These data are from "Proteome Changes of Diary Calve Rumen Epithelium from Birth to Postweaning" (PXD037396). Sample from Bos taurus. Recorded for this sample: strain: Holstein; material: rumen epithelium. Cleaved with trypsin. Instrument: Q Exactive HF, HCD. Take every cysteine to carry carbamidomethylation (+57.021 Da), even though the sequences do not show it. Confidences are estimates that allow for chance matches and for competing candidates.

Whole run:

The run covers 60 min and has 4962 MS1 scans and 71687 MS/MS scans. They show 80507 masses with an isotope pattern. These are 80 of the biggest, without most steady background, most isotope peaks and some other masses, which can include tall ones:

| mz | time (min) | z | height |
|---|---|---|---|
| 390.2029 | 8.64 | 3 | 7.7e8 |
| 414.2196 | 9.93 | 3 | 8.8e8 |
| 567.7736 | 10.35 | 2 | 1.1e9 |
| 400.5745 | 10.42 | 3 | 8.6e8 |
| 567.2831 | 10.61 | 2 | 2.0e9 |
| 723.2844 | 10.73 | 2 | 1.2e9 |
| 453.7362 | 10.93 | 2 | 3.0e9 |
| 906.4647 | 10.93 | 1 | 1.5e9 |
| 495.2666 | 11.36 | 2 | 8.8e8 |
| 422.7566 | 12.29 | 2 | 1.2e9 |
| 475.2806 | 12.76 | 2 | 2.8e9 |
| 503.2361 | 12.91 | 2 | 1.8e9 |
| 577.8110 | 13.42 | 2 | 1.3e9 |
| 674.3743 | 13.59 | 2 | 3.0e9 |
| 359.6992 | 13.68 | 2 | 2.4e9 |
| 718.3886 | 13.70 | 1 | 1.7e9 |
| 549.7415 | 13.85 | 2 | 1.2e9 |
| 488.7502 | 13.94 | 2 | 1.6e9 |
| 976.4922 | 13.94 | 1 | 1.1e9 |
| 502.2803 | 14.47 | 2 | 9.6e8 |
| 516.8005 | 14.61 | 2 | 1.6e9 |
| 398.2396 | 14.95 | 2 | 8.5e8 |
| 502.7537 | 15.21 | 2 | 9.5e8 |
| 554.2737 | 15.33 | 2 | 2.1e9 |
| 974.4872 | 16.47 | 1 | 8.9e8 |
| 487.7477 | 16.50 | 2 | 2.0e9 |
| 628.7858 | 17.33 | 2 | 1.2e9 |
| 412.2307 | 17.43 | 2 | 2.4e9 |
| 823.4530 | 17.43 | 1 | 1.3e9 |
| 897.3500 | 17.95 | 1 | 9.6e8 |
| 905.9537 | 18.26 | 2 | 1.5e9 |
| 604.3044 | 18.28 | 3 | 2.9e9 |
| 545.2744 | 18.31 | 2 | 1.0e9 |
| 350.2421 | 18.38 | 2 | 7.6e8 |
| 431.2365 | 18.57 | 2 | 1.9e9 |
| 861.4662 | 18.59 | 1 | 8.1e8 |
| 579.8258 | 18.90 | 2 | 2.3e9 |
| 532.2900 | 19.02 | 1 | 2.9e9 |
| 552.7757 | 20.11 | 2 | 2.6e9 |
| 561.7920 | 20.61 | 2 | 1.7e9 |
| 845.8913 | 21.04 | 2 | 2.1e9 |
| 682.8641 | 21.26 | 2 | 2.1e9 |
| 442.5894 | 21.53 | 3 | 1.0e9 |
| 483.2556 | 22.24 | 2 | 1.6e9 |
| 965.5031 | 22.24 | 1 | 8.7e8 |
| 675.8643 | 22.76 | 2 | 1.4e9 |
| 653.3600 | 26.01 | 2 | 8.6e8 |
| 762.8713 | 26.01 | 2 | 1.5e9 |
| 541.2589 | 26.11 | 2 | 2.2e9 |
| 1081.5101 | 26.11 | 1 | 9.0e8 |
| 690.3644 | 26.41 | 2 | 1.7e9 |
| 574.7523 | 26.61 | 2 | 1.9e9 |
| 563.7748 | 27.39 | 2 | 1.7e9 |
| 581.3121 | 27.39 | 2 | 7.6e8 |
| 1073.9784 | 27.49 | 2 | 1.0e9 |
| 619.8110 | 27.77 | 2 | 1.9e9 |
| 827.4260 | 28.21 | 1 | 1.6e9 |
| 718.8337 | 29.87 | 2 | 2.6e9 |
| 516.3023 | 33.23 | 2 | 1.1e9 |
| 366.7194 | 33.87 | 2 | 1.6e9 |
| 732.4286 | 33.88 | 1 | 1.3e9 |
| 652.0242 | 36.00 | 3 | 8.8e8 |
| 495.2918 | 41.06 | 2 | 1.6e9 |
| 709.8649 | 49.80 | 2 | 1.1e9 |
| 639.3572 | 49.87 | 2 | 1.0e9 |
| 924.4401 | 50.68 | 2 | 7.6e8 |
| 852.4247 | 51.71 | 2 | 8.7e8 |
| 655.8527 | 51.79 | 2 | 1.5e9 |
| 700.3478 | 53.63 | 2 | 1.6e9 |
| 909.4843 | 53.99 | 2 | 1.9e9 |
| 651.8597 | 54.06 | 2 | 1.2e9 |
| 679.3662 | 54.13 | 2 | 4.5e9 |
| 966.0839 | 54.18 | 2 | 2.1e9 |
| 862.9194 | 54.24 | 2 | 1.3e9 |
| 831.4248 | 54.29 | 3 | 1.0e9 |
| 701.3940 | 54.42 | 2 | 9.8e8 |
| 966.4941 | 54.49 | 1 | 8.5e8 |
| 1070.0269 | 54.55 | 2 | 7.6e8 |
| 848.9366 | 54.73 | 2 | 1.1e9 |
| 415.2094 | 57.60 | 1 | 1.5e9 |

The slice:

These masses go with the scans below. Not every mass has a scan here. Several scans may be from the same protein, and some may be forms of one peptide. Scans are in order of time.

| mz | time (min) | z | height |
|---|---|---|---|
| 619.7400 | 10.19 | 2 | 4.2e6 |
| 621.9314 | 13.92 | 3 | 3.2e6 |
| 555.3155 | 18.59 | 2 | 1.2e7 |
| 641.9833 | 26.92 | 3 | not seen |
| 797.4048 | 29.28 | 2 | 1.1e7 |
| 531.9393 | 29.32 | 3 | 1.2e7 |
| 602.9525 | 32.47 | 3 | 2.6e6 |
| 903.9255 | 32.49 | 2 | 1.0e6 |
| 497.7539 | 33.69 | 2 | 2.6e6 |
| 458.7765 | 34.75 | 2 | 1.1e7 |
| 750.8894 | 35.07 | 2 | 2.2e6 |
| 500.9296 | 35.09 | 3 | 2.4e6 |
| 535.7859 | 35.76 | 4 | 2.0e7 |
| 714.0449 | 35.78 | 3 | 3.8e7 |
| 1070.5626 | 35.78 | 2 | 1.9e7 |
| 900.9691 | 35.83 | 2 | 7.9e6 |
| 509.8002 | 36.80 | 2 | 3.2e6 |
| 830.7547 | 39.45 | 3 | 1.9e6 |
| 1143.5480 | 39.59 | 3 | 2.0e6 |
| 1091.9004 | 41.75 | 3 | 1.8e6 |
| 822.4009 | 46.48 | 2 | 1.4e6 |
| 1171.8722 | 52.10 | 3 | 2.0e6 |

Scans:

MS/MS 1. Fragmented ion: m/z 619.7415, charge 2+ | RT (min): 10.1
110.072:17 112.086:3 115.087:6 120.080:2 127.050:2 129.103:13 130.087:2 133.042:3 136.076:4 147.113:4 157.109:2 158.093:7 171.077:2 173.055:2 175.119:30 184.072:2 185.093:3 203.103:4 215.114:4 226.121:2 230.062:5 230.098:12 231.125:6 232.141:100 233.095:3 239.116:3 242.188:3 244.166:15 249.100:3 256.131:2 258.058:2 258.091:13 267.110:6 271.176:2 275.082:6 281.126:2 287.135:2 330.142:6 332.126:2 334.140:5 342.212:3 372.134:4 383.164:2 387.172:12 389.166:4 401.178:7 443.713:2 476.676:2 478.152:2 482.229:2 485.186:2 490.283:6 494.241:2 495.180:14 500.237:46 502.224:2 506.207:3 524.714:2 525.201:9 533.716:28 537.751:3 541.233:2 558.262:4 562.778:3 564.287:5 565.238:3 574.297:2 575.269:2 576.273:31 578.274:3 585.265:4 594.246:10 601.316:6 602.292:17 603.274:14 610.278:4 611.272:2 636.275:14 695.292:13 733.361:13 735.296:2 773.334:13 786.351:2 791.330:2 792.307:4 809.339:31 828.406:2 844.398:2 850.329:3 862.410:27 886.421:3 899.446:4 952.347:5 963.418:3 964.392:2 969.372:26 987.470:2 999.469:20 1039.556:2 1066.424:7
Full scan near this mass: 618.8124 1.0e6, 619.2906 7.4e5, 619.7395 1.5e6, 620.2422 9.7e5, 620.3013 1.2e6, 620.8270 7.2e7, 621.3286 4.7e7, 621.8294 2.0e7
Assigned peaks: 175.12 y1, 495.18 y3, 594.25 y4, 695.29 y5, 809.34 y6, 969.37 y7, 485.19 y7++, 1066.42 y8, 533.72 y8++, 173.06 b2, 157.11 y1-H2O, 158.09 y1-NH3, 478.15 y3-NH3, 791.33 y6-H2O, 792.31 y6-NH3, 952.35 y7-NH3, 476.68 y7-NH3++, 524.71 y8-H2O++, 525.20 y8-NH3++, 372.13 PCN internal, 112.09 immonium R-NH3, 133.04 immonium C(cam)
Interpretation: GDPCNTVCCR [0.99]
From: Phospholipase B-like 1 (PLBD1, Q9GL30)
Apparently also in the isolation window: YSTLHAECTR, charge 2, m/z 619.28; its peaks: 565.24 y4, 602.29 b5, 636.28 y5, 773.33 y6, 886.42 y7, 987.47 y8

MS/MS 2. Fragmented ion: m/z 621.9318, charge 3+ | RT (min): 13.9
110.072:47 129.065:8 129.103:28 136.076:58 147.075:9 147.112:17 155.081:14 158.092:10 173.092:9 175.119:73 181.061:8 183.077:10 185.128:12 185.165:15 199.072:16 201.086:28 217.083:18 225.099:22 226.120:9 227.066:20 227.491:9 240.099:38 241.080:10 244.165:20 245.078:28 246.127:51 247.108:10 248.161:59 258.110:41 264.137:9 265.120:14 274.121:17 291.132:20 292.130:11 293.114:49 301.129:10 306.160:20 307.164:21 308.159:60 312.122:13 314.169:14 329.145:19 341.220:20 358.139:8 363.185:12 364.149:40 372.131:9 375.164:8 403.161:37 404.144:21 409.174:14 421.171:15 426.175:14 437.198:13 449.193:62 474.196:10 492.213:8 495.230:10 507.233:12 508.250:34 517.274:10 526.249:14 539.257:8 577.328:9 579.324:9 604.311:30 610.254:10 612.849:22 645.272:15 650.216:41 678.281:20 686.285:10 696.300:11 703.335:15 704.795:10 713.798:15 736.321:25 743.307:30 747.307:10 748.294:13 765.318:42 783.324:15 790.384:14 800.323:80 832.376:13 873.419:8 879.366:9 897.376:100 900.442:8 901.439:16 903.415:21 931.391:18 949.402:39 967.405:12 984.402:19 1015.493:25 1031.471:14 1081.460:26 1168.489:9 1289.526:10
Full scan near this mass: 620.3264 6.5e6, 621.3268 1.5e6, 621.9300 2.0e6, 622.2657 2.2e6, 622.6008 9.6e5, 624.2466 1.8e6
Assigned peaks: 147.11 y1, 248.16 y2, 363.19 y3, 526.25 y4, 686.29 y5, 743.31 y6, 800.32 y7, 897.38 y8, 449.19 y8++, 984.40 y9, 1081.46 y10, 1168.49 y11, 245.08 b2, 696.30 b6, 783.32 b7, 967.41 b9, 129.10 y1-H2O, 173.09 y3-H2O++, 508.25 y4-H2O, 879.37 y8-H2O, 227.07 b2-H2O, 678.28 b6-H2O, 765.32 b7-H2O, 949.40 b9-H2O, 217.08 a2, 372.13 PGGC internal, 426.18 NSHS internal, 110.07 immonium H, 136.08 immonium Y
Interpretation: EDLNSHSPSPGGCYDTK [0.99]
From: Phospholipase B-like 1 (PLBD1, Q9GL30)

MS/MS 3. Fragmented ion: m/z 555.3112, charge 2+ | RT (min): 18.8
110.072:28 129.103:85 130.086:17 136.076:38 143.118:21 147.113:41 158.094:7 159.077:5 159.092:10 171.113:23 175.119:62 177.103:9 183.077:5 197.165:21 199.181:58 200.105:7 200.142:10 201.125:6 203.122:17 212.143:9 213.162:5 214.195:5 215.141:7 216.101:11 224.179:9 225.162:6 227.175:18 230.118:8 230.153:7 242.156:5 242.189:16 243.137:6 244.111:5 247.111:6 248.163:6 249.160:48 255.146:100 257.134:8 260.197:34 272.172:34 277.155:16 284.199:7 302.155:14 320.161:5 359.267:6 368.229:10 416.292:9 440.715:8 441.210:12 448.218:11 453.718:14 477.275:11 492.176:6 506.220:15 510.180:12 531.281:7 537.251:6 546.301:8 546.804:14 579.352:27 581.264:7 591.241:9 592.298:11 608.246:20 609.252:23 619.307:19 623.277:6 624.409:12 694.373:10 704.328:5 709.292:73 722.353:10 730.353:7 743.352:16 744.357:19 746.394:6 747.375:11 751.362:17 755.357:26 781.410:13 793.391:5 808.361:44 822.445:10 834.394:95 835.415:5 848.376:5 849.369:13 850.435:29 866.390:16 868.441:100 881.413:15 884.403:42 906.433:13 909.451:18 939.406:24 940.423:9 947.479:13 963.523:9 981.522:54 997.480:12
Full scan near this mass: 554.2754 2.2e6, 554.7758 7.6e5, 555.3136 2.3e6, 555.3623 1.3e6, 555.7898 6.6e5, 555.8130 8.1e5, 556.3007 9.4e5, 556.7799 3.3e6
Assigned peaks: 147.11 y1, 260.20 y2, 359.27 y3, 416.29 y4, 579.35 y5, 694.37 y6, 781.41 y7, 868.44 y8, 981.52 y9, 242.19 b2, 531.28 b5, 751.36 b7, 850.44 b8, 963.52 b9, 129.10 y1-H2O, 130.09 y1-NH3, 224.18 b2-H2O, 225.16 b2-NH3, 257.13 b5-H2O++, 214.20 a2, 546.30 precursor-H2O++, 546.80 precursor-NH3++, 320.16 YGV internal, 136.08 immonium Y
Interpretation: KLSSDYGVLK [0.99]
From: Peroxiredoxin-2 (PRDX2, Q9BGI3)
Apparently also in the isolation window: YLSQIESDR, charge 2, m/z 555.77; its peaks: 175.12 y1, 277.16 b2, 506.22 y4, 619.31 y5, 834.39 y7, 947.48 y8

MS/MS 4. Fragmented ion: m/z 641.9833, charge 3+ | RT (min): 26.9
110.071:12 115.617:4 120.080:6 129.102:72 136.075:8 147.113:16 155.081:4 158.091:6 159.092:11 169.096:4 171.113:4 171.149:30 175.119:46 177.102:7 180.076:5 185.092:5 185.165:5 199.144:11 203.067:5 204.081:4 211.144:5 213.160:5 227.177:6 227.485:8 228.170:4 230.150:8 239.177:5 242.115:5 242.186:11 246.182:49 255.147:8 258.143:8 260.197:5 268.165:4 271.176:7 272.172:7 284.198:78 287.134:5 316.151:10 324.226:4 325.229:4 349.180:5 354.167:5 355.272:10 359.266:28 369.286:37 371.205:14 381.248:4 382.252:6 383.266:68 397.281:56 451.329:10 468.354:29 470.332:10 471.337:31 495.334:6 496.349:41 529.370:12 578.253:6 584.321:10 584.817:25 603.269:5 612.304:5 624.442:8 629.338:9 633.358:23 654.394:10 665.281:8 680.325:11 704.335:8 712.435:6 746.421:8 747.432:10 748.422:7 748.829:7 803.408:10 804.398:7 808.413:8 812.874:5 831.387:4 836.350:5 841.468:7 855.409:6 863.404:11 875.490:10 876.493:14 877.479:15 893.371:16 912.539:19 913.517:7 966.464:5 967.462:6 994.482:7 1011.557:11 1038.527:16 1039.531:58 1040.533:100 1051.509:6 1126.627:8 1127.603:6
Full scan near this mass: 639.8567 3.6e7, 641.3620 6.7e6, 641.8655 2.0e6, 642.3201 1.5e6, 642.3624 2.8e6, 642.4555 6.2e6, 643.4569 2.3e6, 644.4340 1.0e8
Assigned peaks: 147.11 y1, 680.33 y5, 808.41 y6, 994.48 y7, 748.83 y11++, 812.87 y12++, 863.40 y13++, 199.14 b2, 129.10 y1-H2O, 258.14 y2-NH3, 171.15 a2, 120.08 immonium F, 159.09 immonium W
Interpretation: VVTKEEDEWKEFEQK [0.90]
From: CDV3 homolog (CDV3, E1BEM3)
Apparently also in the isolation window: SDLYVSDAFHK, charge 2, m/z 641.31; its peaks: 203.07 b2, 316.15 b3, 704.34 y6, 803.41 y7, 966.46 y8

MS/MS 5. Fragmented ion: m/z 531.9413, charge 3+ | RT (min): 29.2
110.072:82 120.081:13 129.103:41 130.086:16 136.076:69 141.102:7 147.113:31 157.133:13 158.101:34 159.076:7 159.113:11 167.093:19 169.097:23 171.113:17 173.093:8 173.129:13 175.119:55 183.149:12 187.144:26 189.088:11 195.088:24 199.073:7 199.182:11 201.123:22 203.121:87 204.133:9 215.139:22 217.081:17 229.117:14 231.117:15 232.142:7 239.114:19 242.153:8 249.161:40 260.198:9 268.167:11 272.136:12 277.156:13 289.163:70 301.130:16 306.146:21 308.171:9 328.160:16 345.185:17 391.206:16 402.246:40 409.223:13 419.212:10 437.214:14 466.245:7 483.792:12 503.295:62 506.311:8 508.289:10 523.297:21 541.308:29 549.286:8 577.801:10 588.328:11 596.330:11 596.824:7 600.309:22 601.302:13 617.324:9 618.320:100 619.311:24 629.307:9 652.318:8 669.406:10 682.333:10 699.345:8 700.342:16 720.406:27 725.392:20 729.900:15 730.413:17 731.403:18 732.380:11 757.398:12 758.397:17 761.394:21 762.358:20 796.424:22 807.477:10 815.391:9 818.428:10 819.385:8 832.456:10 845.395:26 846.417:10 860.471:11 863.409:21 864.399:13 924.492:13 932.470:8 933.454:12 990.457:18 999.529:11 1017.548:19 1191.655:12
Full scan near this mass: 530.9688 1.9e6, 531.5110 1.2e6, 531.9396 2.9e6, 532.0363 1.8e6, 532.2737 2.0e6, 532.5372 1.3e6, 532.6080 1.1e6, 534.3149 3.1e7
Assigned peaks: 175.12 y1, 232.14 y2, 289.16 y3, 402.25 y4, 503.30 y5, 618.32 y6, 731.40 y7, 832.46 y8, 1017.55 y10, 577.80 y11++, 277.16 b2, 762.36 b6, 863.41 b7, 272.14 y3-NH3, 600.31 y6-H2O, 601.30 y6-NH3, 999.53 y10-H2O, 845.40 b7-H2O, 249.16 a2, 110.07 immonium H, 136.08 immonium Y
Interpretation: YLYHGQTLDTLGGR [0.99]
From: Transforming growth factor-beta-induced protein ig-h3 (TGFBI, P55906)

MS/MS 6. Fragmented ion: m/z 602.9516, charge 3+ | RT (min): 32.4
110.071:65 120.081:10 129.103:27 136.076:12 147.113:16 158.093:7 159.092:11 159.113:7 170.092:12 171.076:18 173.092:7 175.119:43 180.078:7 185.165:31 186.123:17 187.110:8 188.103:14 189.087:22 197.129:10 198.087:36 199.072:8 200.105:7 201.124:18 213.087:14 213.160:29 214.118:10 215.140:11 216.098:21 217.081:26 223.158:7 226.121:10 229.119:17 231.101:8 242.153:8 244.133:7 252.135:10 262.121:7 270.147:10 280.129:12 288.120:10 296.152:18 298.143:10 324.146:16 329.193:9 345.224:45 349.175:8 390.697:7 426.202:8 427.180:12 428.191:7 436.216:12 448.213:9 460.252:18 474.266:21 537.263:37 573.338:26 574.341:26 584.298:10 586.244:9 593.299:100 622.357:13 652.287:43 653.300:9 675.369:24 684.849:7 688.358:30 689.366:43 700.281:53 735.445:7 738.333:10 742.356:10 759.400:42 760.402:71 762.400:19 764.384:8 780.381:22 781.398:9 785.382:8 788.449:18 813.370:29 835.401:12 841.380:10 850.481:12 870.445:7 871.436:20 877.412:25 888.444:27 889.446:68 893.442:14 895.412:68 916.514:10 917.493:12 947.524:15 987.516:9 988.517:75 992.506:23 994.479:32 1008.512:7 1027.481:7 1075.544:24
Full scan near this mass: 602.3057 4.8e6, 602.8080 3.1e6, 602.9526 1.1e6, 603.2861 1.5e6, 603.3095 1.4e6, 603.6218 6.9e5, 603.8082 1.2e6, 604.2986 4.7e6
Assigned peaks: 175.12 y1, 436.22 y4, 537.26 y5, 652.29 y6, 780.38 y7, 390.70 y7++, 895.41 y8, 448.21 y8++, 994.48 y9, 684.85 y12++, 742.36 y13++, 835.40 y14++, 324.15 b2, 586.24 b4, 700.28 b5, 813.37 b6, 158.09 y1-NH3, 877.41 y8-H2O, 296.15 a2, 110.07 immonium H, 120.08 immonium F, 159.09 immonium W
Interpretation: HWDFNIVDKDTSSSR [0.99]
From: Phospholipase B-like 1 (PLBD1, Q9GL30)

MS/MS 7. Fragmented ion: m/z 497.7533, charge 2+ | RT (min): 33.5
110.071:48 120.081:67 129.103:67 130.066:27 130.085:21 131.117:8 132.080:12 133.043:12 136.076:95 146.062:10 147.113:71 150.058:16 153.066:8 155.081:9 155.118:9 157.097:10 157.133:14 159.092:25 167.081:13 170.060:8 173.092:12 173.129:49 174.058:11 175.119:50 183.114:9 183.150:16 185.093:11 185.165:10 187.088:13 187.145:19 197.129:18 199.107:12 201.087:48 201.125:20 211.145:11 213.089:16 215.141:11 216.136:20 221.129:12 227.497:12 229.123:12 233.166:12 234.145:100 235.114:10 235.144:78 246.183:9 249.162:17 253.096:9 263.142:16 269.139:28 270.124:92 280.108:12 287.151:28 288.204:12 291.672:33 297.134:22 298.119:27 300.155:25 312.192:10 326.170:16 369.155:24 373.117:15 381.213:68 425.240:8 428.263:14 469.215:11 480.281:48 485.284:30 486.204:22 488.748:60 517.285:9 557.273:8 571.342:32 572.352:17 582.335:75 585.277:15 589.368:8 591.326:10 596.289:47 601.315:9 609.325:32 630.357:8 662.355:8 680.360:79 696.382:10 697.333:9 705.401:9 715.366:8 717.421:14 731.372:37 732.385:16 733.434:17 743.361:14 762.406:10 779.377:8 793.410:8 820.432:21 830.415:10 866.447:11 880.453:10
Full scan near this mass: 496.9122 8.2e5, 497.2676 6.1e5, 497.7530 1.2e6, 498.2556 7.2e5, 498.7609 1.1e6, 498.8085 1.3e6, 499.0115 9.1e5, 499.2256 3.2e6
Assigned peaks: 147.11 y1, 234.15 y2, 381.21 y3, 480.28 y4, 609.33 y5, 680.36 y6, 866.45 y7, 129.10 y1-H2O, 130.09 y1-NH3, 216.14 y2-H2O, 662.36 y6-H2O, 297.13 b2-H2O, 298.12 b2-NH3, 369.16 b3-NH3, 596.29 b5-H2O, 287.15 a2, 488.75 precursor-H2O++, 300.16 AEV internal, 120.08 immonium F, 159.09 immonium W
Interpretation: QWAEVFSK [0.99]
From: Phospholipase B-like 1 (PLBD1, Q9GL30)

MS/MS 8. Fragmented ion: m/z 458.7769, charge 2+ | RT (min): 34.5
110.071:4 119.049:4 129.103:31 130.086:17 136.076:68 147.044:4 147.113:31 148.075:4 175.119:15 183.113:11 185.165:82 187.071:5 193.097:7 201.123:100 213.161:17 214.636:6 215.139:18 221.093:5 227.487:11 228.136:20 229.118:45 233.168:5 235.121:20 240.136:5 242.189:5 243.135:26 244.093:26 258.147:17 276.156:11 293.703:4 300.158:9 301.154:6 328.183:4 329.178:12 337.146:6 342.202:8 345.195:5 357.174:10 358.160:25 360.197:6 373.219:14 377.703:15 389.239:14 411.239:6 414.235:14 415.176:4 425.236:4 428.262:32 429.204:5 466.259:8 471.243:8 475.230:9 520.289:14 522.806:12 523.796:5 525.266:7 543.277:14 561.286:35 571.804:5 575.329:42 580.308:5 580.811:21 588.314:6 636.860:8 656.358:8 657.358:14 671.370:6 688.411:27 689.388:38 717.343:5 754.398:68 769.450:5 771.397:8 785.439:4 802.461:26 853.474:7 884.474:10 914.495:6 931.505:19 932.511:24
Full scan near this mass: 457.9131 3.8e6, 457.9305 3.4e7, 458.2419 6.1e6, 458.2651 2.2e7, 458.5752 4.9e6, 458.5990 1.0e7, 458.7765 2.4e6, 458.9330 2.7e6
Assigned peaks: 147.11 y1, 276.16 y2, 389.24 y3, 229.12 b2, 342.20 b3, 129.10 y1-H2O, 130.09 y1-NH3, 258.15 y2-H2O, 785.44 y7-H2O, 201.12 a2
Interpretation: IDLVSLEK [0.65]; ILGKDLEK with an M+1 precursor [0.05]
More than one peptide fits the precursor and some of the fragments.
From: ESF1 nucleolar pre-rRNA processing protein homolog (ESF1, A0AAA9TQ21), if the peptide is right

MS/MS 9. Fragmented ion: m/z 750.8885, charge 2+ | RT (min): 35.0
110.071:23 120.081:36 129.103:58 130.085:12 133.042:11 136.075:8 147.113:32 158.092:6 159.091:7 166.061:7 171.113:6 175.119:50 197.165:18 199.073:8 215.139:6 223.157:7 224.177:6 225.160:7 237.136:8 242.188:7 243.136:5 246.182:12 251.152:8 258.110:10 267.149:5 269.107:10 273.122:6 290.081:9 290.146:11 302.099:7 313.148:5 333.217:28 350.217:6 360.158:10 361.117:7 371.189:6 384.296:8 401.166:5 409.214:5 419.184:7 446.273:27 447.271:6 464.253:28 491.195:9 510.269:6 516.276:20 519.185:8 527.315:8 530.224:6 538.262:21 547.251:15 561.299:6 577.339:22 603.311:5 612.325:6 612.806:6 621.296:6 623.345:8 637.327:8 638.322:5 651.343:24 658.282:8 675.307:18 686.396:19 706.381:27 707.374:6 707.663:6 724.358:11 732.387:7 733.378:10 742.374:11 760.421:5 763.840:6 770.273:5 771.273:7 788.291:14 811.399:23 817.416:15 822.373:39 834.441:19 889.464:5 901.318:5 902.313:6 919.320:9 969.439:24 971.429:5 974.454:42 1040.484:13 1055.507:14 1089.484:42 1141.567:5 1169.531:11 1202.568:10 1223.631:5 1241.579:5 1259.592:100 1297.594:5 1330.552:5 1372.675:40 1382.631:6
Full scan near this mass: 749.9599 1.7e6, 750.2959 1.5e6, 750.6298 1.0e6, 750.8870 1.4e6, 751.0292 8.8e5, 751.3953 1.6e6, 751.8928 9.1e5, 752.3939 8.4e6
Assigned peaks: 175.12 y1, 446.27 y4, 561.30 y5, 724.36 y6, 811.40 y7, 974.45 y8, 1089.48 y9, 1202.57 y10, 1259.59 y11, 1372.68 y12, 242.19 b2, 527.32 b5, 1055.51 b9, 158.09 y1-NH3, 1241.58 y11-H2O, 621.30 y11-H2O++, 224.18 b2-H2O, 225.16 b2-NH3, 742.37 precursor-NH3++, 136.08 immonium Y
Interpretation: KLGLDYSYDLASR [0.99]
From: Phospholipase B-like 1 (PLBD1, Q9GL30)
Apparently also in the isolation window: MHGNTCSMCEAFFQQEDR, charge 3, m/z 749.96; its peaks: 269.11 b2, 290.15 y2, 547.25 y4, 675.31 y5, 822.37 y6, 919.32 b8, 969.44 y7, 1040.48 y8

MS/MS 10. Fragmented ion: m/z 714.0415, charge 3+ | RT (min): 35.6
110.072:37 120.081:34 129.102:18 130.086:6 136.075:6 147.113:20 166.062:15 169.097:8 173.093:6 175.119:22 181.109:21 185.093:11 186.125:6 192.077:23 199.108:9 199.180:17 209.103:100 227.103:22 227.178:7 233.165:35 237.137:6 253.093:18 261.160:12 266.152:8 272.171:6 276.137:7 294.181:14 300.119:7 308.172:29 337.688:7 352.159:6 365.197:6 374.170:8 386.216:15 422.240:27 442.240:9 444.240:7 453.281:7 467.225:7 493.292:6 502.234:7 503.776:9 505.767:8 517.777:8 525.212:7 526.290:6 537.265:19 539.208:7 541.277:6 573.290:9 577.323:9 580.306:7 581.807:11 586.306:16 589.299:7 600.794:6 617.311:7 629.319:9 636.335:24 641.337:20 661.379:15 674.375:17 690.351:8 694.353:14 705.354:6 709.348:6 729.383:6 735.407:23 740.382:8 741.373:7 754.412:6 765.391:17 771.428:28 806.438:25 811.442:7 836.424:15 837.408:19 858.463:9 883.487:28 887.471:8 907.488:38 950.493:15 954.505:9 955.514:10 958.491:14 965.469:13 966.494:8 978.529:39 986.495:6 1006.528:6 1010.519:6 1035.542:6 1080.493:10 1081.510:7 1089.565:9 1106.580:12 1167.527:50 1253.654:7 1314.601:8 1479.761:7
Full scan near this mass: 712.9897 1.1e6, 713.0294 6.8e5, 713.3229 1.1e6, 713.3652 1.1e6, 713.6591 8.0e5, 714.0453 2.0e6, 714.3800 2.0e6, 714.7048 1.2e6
Assigned peaks: 147.11 y1, 294.18 y2, 422.24 y4, 537.27 y5, 636.34 y6, 735.41 y7, 806.44 y8, 907.49 y9, 978.53 y10, 1106.58 y11, 1253.65 y12, 1479.76 y14, 740.38 y14++, 209.10 b2, 308.17 b3, 365.20 b4, 493.29 b5, 661.38 b7, 887.47 b9, 444.24 b9++, 517.78 b10++, 581.81 b11++, 617.31 b12++, 129.10 y1-H2O, 130.09 y1-NH3, 1089.57 y11-NH3, 573.29 b11-NH3++, 694.35 b14-H2O++, 181.11 a2, 169.10 PA internal, 173.09 AT internal, 186.13 GK internal, 199.11 PE-CO internal, 227.10 PE internal, 237.14 HV internal, 266.15 PAP internal, 276.14 FQ internal, 374.17 PEF internal, 110.07 immonium H, 120.08 immonium F
Interpretation: AHVGKPAPEFQATAVVDGAFK [0.99]
From: Peroxiredoxin-2 (PRDX2, Q9BGI3)

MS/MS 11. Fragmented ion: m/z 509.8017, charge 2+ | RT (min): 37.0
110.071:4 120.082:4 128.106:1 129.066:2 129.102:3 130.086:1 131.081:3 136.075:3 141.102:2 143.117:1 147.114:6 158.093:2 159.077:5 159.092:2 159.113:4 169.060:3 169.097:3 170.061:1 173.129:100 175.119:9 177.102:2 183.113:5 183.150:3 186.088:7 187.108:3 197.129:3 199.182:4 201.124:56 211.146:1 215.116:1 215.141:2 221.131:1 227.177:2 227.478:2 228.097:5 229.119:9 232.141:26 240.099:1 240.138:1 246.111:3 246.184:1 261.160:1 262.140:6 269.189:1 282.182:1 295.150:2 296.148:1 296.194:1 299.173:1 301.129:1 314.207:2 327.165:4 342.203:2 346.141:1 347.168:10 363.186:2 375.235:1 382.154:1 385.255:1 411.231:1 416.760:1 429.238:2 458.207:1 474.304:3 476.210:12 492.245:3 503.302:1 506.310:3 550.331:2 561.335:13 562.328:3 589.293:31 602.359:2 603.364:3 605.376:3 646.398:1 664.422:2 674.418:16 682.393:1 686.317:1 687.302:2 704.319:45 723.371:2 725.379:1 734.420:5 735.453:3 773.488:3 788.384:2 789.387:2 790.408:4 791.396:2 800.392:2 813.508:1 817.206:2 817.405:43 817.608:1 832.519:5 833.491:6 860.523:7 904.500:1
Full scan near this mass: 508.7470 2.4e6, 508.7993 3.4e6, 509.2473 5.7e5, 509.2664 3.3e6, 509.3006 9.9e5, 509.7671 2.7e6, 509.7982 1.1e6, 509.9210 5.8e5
Assigned peaks: 175.12 y1, 375.24 y3, 474.30 y4, 561.34 y5, 674.42 y6, 773.49 y7, 860.52 y8, 159.08 b2, 246.11 b3, 158.09 y1-NH3, 228.10 b3-H2O, 327.17 b4-H2O, 131.08 a2
Interpretation: SASVLSVISR [0.90]
From: Dolichyl-diphosphooligosaccharide--protein glycosyltransferase subunit DAD1 (DAD1, Q5E9C2)

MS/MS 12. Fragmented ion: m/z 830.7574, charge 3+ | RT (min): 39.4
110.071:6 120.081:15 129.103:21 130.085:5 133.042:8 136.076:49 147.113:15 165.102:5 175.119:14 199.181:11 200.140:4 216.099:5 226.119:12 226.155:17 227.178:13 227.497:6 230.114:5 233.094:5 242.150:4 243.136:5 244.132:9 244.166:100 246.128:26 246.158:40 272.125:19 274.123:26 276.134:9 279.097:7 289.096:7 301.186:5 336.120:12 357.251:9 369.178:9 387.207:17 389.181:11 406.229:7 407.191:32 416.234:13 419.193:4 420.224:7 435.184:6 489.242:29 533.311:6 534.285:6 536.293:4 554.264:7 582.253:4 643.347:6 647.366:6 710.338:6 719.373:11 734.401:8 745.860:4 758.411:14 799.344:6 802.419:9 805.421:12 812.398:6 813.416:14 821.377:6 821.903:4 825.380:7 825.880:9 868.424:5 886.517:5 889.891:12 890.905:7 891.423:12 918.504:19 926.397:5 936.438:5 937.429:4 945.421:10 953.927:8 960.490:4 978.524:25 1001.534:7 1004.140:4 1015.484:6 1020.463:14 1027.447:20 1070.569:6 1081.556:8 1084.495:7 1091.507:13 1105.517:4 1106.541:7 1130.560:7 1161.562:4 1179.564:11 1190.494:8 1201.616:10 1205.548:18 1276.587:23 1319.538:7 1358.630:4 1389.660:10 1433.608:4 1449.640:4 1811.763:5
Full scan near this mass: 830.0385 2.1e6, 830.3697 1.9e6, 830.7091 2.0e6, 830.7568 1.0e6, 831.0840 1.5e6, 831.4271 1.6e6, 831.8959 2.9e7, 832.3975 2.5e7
Assigned peaks: 147.11 y1, 406.23 y4, 534.29 y5, 647.37 y6, 734.40 y7, 416.23 y8++, 978.52 y9, 200.14 b2, 805.42 b8, 918.50 b9, 1081.56 b10, 129.10 y1-H2O, 130.09 y1-NH3, 301.19 y3-H2O, 821.90 b15-NH3++, 120.08 immonium F, 136.08 immonium Y
Interpretation: KAPQGPPEIYSDTQFPSLQSTAK [0.99]
From: CDV3 homolog (CDV3, E1BEM3)

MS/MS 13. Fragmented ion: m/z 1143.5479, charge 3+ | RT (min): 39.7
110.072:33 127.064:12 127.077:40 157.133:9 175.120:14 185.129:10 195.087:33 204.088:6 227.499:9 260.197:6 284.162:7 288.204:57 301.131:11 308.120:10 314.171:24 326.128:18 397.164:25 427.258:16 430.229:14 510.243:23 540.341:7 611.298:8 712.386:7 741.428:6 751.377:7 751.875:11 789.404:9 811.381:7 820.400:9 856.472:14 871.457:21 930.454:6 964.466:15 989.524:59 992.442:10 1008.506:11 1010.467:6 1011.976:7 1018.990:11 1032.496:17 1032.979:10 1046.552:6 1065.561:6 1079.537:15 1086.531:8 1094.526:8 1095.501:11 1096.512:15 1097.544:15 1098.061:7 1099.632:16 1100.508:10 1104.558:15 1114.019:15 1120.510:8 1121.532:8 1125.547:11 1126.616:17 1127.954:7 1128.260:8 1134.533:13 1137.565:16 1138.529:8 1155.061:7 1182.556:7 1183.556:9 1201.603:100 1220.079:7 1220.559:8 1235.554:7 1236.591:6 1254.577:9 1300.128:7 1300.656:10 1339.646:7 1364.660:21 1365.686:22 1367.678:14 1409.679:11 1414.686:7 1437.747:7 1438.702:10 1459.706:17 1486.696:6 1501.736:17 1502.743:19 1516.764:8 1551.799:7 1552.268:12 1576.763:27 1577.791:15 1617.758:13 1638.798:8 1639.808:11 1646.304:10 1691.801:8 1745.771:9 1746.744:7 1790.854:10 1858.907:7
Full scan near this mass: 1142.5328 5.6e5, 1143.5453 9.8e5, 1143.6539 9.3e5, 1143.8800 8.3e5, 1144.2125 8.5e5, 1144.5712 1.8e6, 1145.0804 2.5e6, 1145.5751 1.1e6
Assigned peaks: 175.12 y1, 989.52 y9, 1104.56 y10, 1201.60 y11, 1364.66 y12, 1501.74 y13, 751.38 y13++, 1638.80 y14, 1097.54 y19++, 1300.13 y22++, 1459.71 y25++, 195.09 b2, 326.13 b3, 397.16 b4, 510.24 b5, 611.30 b6, 992.44 b9, 1120.51 b10, 1032.50 b18++, 1114.02 b19++, 1086.53 y10-H2O, 811.38 y14-NH3++, 308.12 b3-H2O, 1502.74 b27-H2O++, 110.07 immonium H, 751.88 y13++ isotope, 1639.81 y14 isotope
Interpretation: HGMALTSMYQNSNIQIHHYPN[Deamidated]GIVTVNCAR with an M+1 precursor [0.85]
From: Transforming growth factor-beta-induced protein ig-h3 (TGFBI, P55906)

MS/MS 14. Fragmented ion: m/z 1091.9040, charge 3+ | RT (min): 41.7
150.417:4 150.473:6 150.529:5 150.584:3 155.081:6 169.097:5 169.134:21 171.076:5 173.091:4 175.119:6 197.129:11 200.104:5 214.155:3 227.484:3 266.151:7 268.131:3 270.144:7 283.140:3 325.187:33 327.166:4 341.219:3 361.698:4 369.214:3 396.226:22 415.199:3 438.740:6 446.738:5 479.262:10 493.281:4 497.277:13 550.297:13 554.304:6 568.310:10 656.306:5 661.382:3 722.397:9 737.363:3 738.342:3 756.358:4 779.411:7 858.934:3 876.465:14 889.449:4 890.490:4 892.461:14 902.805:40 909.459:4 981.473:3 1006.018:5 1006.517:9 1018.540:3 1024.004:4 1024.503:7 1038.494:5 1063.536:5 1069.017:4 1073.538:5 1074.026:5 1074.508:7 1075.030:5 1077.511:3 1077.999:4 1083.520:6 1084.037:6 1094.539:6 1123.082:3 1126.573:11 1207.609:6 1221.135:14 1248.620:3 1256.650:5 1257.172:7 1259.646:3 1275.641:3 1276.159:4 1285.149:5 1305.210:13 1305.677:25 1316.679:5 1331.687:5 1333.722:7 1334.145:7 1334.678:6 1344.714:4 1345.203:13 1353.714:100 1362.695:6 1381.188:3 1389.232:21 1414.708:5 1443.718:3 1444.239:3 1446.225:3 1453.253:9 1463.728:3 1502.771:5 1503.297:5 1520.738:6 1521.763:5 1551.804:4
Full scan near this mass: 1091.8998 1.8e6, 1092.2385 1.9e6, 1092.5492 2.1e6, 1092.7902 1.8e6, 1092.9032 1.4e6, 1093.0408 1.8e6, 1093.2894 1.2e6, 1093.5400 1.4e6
Assigned peaks: 175.12 y1, 1024.00 y19++, 1073.54 y20++, 1123.08 y21++, 1221.14 y23++, 1256.65 y24++, 1353.71 y26++, 1453.25 y28++, 1502.77 y29++, 173.09 b2, 270.14 b3, 369.21 b4, 497.28 b5, 568.31 b6, 1389.23 b27++, 1344.71 y26-H2O++, 1345.20 y26-NH3++, 1444.24 y28-H2O++, 155.08 b2-H2O, 479.26 b5-H2O, 550.30 b6-H2O, 341.22 a4, 266.15 APP internal, 325.19 PVQ internal, 396.23 APVQ internal, 493.28 PVQAP internal, 1024.50 y19++ isotope
Interpretation: TAPVQAPPAPVVVTETPEPTMTSGVYRPPGAR [0.90]
From: CDV3 homolog (CDV3, E1BEM3)

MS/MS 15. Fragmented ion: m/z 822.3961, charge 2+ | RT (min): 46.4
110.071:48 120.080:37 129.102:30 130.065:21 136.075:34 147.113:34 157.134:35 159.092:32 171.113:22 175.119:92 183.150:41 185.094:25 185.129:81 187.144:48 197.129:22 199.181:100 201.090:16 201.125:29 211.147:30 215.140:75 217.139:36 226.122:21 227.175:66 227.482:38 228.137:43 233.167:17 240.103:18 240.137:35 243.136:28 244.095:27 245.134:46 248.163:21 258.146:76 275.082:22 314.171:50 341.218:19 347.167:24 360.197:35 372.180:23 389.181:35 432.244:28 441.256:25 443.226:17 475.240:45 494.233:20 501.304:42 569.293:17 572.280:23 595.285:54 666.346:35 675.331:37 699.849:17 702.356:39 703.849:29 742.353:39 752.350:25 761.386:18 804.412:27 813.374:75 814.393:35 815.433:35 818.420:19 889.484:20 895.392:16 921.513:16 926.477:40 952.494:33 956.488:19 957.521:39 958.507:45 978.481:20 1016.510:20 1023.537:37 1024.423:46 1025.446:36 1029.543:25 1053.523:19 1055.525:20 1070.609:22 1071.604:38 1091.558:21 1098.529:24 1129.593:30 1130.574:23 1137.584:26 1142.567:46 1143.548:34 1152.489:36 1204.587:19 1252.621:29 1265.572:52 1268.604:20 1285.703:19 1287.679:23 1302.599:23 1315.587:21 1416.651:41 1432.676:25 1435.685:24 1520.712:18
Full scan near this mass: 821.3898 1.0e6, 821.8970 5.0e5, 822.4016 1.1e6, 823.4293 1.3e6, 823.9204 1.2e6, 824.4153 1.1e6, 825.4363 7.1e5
Assigned peaks: 147.11 y1, 248.16 y2, 494.23 y4, 595.29 y5, 742.35 y6, 813.37 y7, 926.48 y8, 1055.53 y9, 1142.57 y10, 1302.60 y11, 1416.65 y12, 227.18 b2, 341.22 b3, 129.10 y1-H2O, 199.18 a2, 120.08 immonium F
Interpretation: LLNCSELAFTDMTK with an M+1 precursor [0.99]
From: Vacuolar protein sorting-associated protein 33B (VPS33B, Q2HJ18)

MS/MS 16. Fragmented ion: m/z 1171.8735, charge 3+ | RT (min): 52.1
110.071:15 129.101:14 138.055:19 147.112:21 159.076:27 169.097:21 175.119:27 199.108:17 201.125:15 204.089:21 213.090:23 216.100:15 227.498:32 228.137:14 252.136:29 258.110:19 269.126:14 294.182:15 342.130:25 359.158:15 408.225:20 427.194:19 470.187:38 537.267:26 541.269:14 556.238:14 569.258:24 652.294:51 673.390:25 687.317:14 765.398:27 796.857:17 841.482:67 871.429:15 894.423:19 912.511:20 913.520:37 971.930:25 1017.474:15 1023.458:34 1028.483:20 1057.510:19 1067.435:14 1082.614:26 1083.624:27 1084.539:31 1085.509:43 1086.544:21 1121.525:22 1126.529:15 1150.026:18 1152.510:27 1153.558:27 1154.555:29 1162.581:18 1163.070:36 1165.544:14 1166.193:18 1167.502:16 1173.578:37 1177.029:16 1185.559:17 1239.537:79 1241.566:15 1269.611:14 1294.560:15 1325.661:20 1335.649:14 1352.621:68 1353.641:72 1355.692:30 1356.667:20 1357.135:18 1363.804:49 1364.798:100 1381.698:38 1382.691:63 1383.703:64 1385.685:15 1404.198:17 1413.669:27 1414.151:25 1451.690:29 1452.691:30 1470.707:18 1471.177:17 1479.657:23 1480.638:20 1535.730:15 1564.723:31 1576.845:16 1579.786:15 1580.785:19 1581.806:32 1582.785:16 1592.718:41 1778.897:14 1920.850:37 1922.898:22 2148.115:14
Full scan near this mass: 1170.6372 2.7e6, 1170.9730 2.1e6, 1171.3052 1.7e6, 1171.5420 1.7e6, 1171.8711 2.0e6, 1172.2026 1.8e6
Assigned peaks: none made
Interpretation: no reliable match
Seems to contain ions of: VSDRPASEELPSIPTPTPATVPALGLAPAPASVATK, charge 3, m/z 1170.30; its peaks: 147.11 y1, 673.39 y7, 841.48 y9, 912.51 y10, 1082.61 y12, 1381.70 b13, 1579.79 b15

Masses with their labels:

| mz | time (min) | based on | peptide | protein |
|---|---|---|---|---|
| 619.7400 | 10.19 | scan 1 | GDPCNTVCCR | PLBD1 |
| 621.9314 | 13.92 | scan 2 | EDLNSHSPSPGGCYDTK | PLBD1 |
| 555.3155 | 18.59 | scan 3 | KLSSDYGVLK | PRDX2 |
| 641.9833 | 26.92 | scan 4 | VVTKEEDEWKEFEQK | CDV3 |
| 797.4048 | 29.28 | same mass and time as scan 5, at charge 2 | YLYHGQTLDTLGGR | TGFBI |
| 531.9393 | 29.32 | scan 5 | YLYHGQTLDTLGGR | TGFBI |
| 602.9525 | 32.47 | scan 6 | HWDFNIVDKDTSSSR | PLBD1 |
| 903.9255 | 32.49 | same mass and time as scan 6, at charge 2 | HWDFNIVDKDTSSSR | PLBD1 |
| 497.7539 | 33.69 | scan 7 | QWAEVFSK | PLBD1 |
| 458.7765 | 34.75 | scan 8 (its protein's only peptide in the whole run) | IDLVSLEK (uncertain) | ESF1, if the peptide is right (rests on one peptide) |
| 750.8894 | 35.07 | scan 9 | KLGLDYSYDLASR | PLBD1 |
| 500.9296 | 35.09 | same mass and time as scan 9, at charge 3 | KLGLDYSYDLASR | PLBD1 |
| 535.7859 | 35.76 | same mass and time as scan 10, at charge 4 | AHVGKPAPEFQATAVVDGAFK | PRDX2 |
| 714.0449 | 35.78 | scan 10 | AHVGKPAPEFQATAVVDGAFK | PRDX2 |
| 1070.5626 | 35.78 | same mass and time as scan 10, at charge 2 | AHVGKPAPEFQATAVVDGAFK | PRDX2 |
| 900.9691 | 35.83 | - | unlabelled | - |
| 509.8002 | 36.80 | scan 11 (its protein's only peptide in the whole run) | SASVLSVISR | DAD1 (rests on one peptide) |
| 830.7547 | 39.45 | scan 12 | KAPQGPPEIYSDTQFPSLQSTAK | CDV3 |
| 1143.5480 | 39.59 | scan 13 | HGMALTSMYQNSNIQIHHYPN[Deamidated]GIVTVNCAR with an M+1 precursor | TGFBI |
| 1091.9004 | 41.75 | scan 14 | TAPVQAPPAPVVVTETPEPTMTSGVYRPPGAR | CDV3 |
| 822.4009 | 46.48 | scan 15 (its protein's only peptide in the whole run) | LLNCSELAFTDMTK with an M+1 precursor | VPS33B (rests on one peptide) |
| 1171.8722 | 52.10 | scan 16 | unlabelled | - |

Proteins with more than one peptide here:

- Scans 1, 2, 6, 7 and 9: 5 peptides of Phospholipase B-like 1 (PLBD1, Q9GL30). These scans cover residues 257-271, 335-342, 418-430 and 464-490 of its 545 residues.
- Scans 3 and 10: 2 peptides of Peroxiredoxin-2 (PRDX2, Q9BGI3). These scans cover residues 7-27 and 111-120 of its 199 residues.
- Scans 4, 12 and 14: 3 peptides of CDV3 homolog (CDV3, E1BEM3). These scans cover residues 77-91, 144-175 and 181-203 of its 258 residues.
- Scans 5 and 13: 2 peptides of Transforming growth factor-beta-induced protein ig-h3 (TGFBI, P55906). These scans cover residues 187-216 and 448-461 of its 683 residues.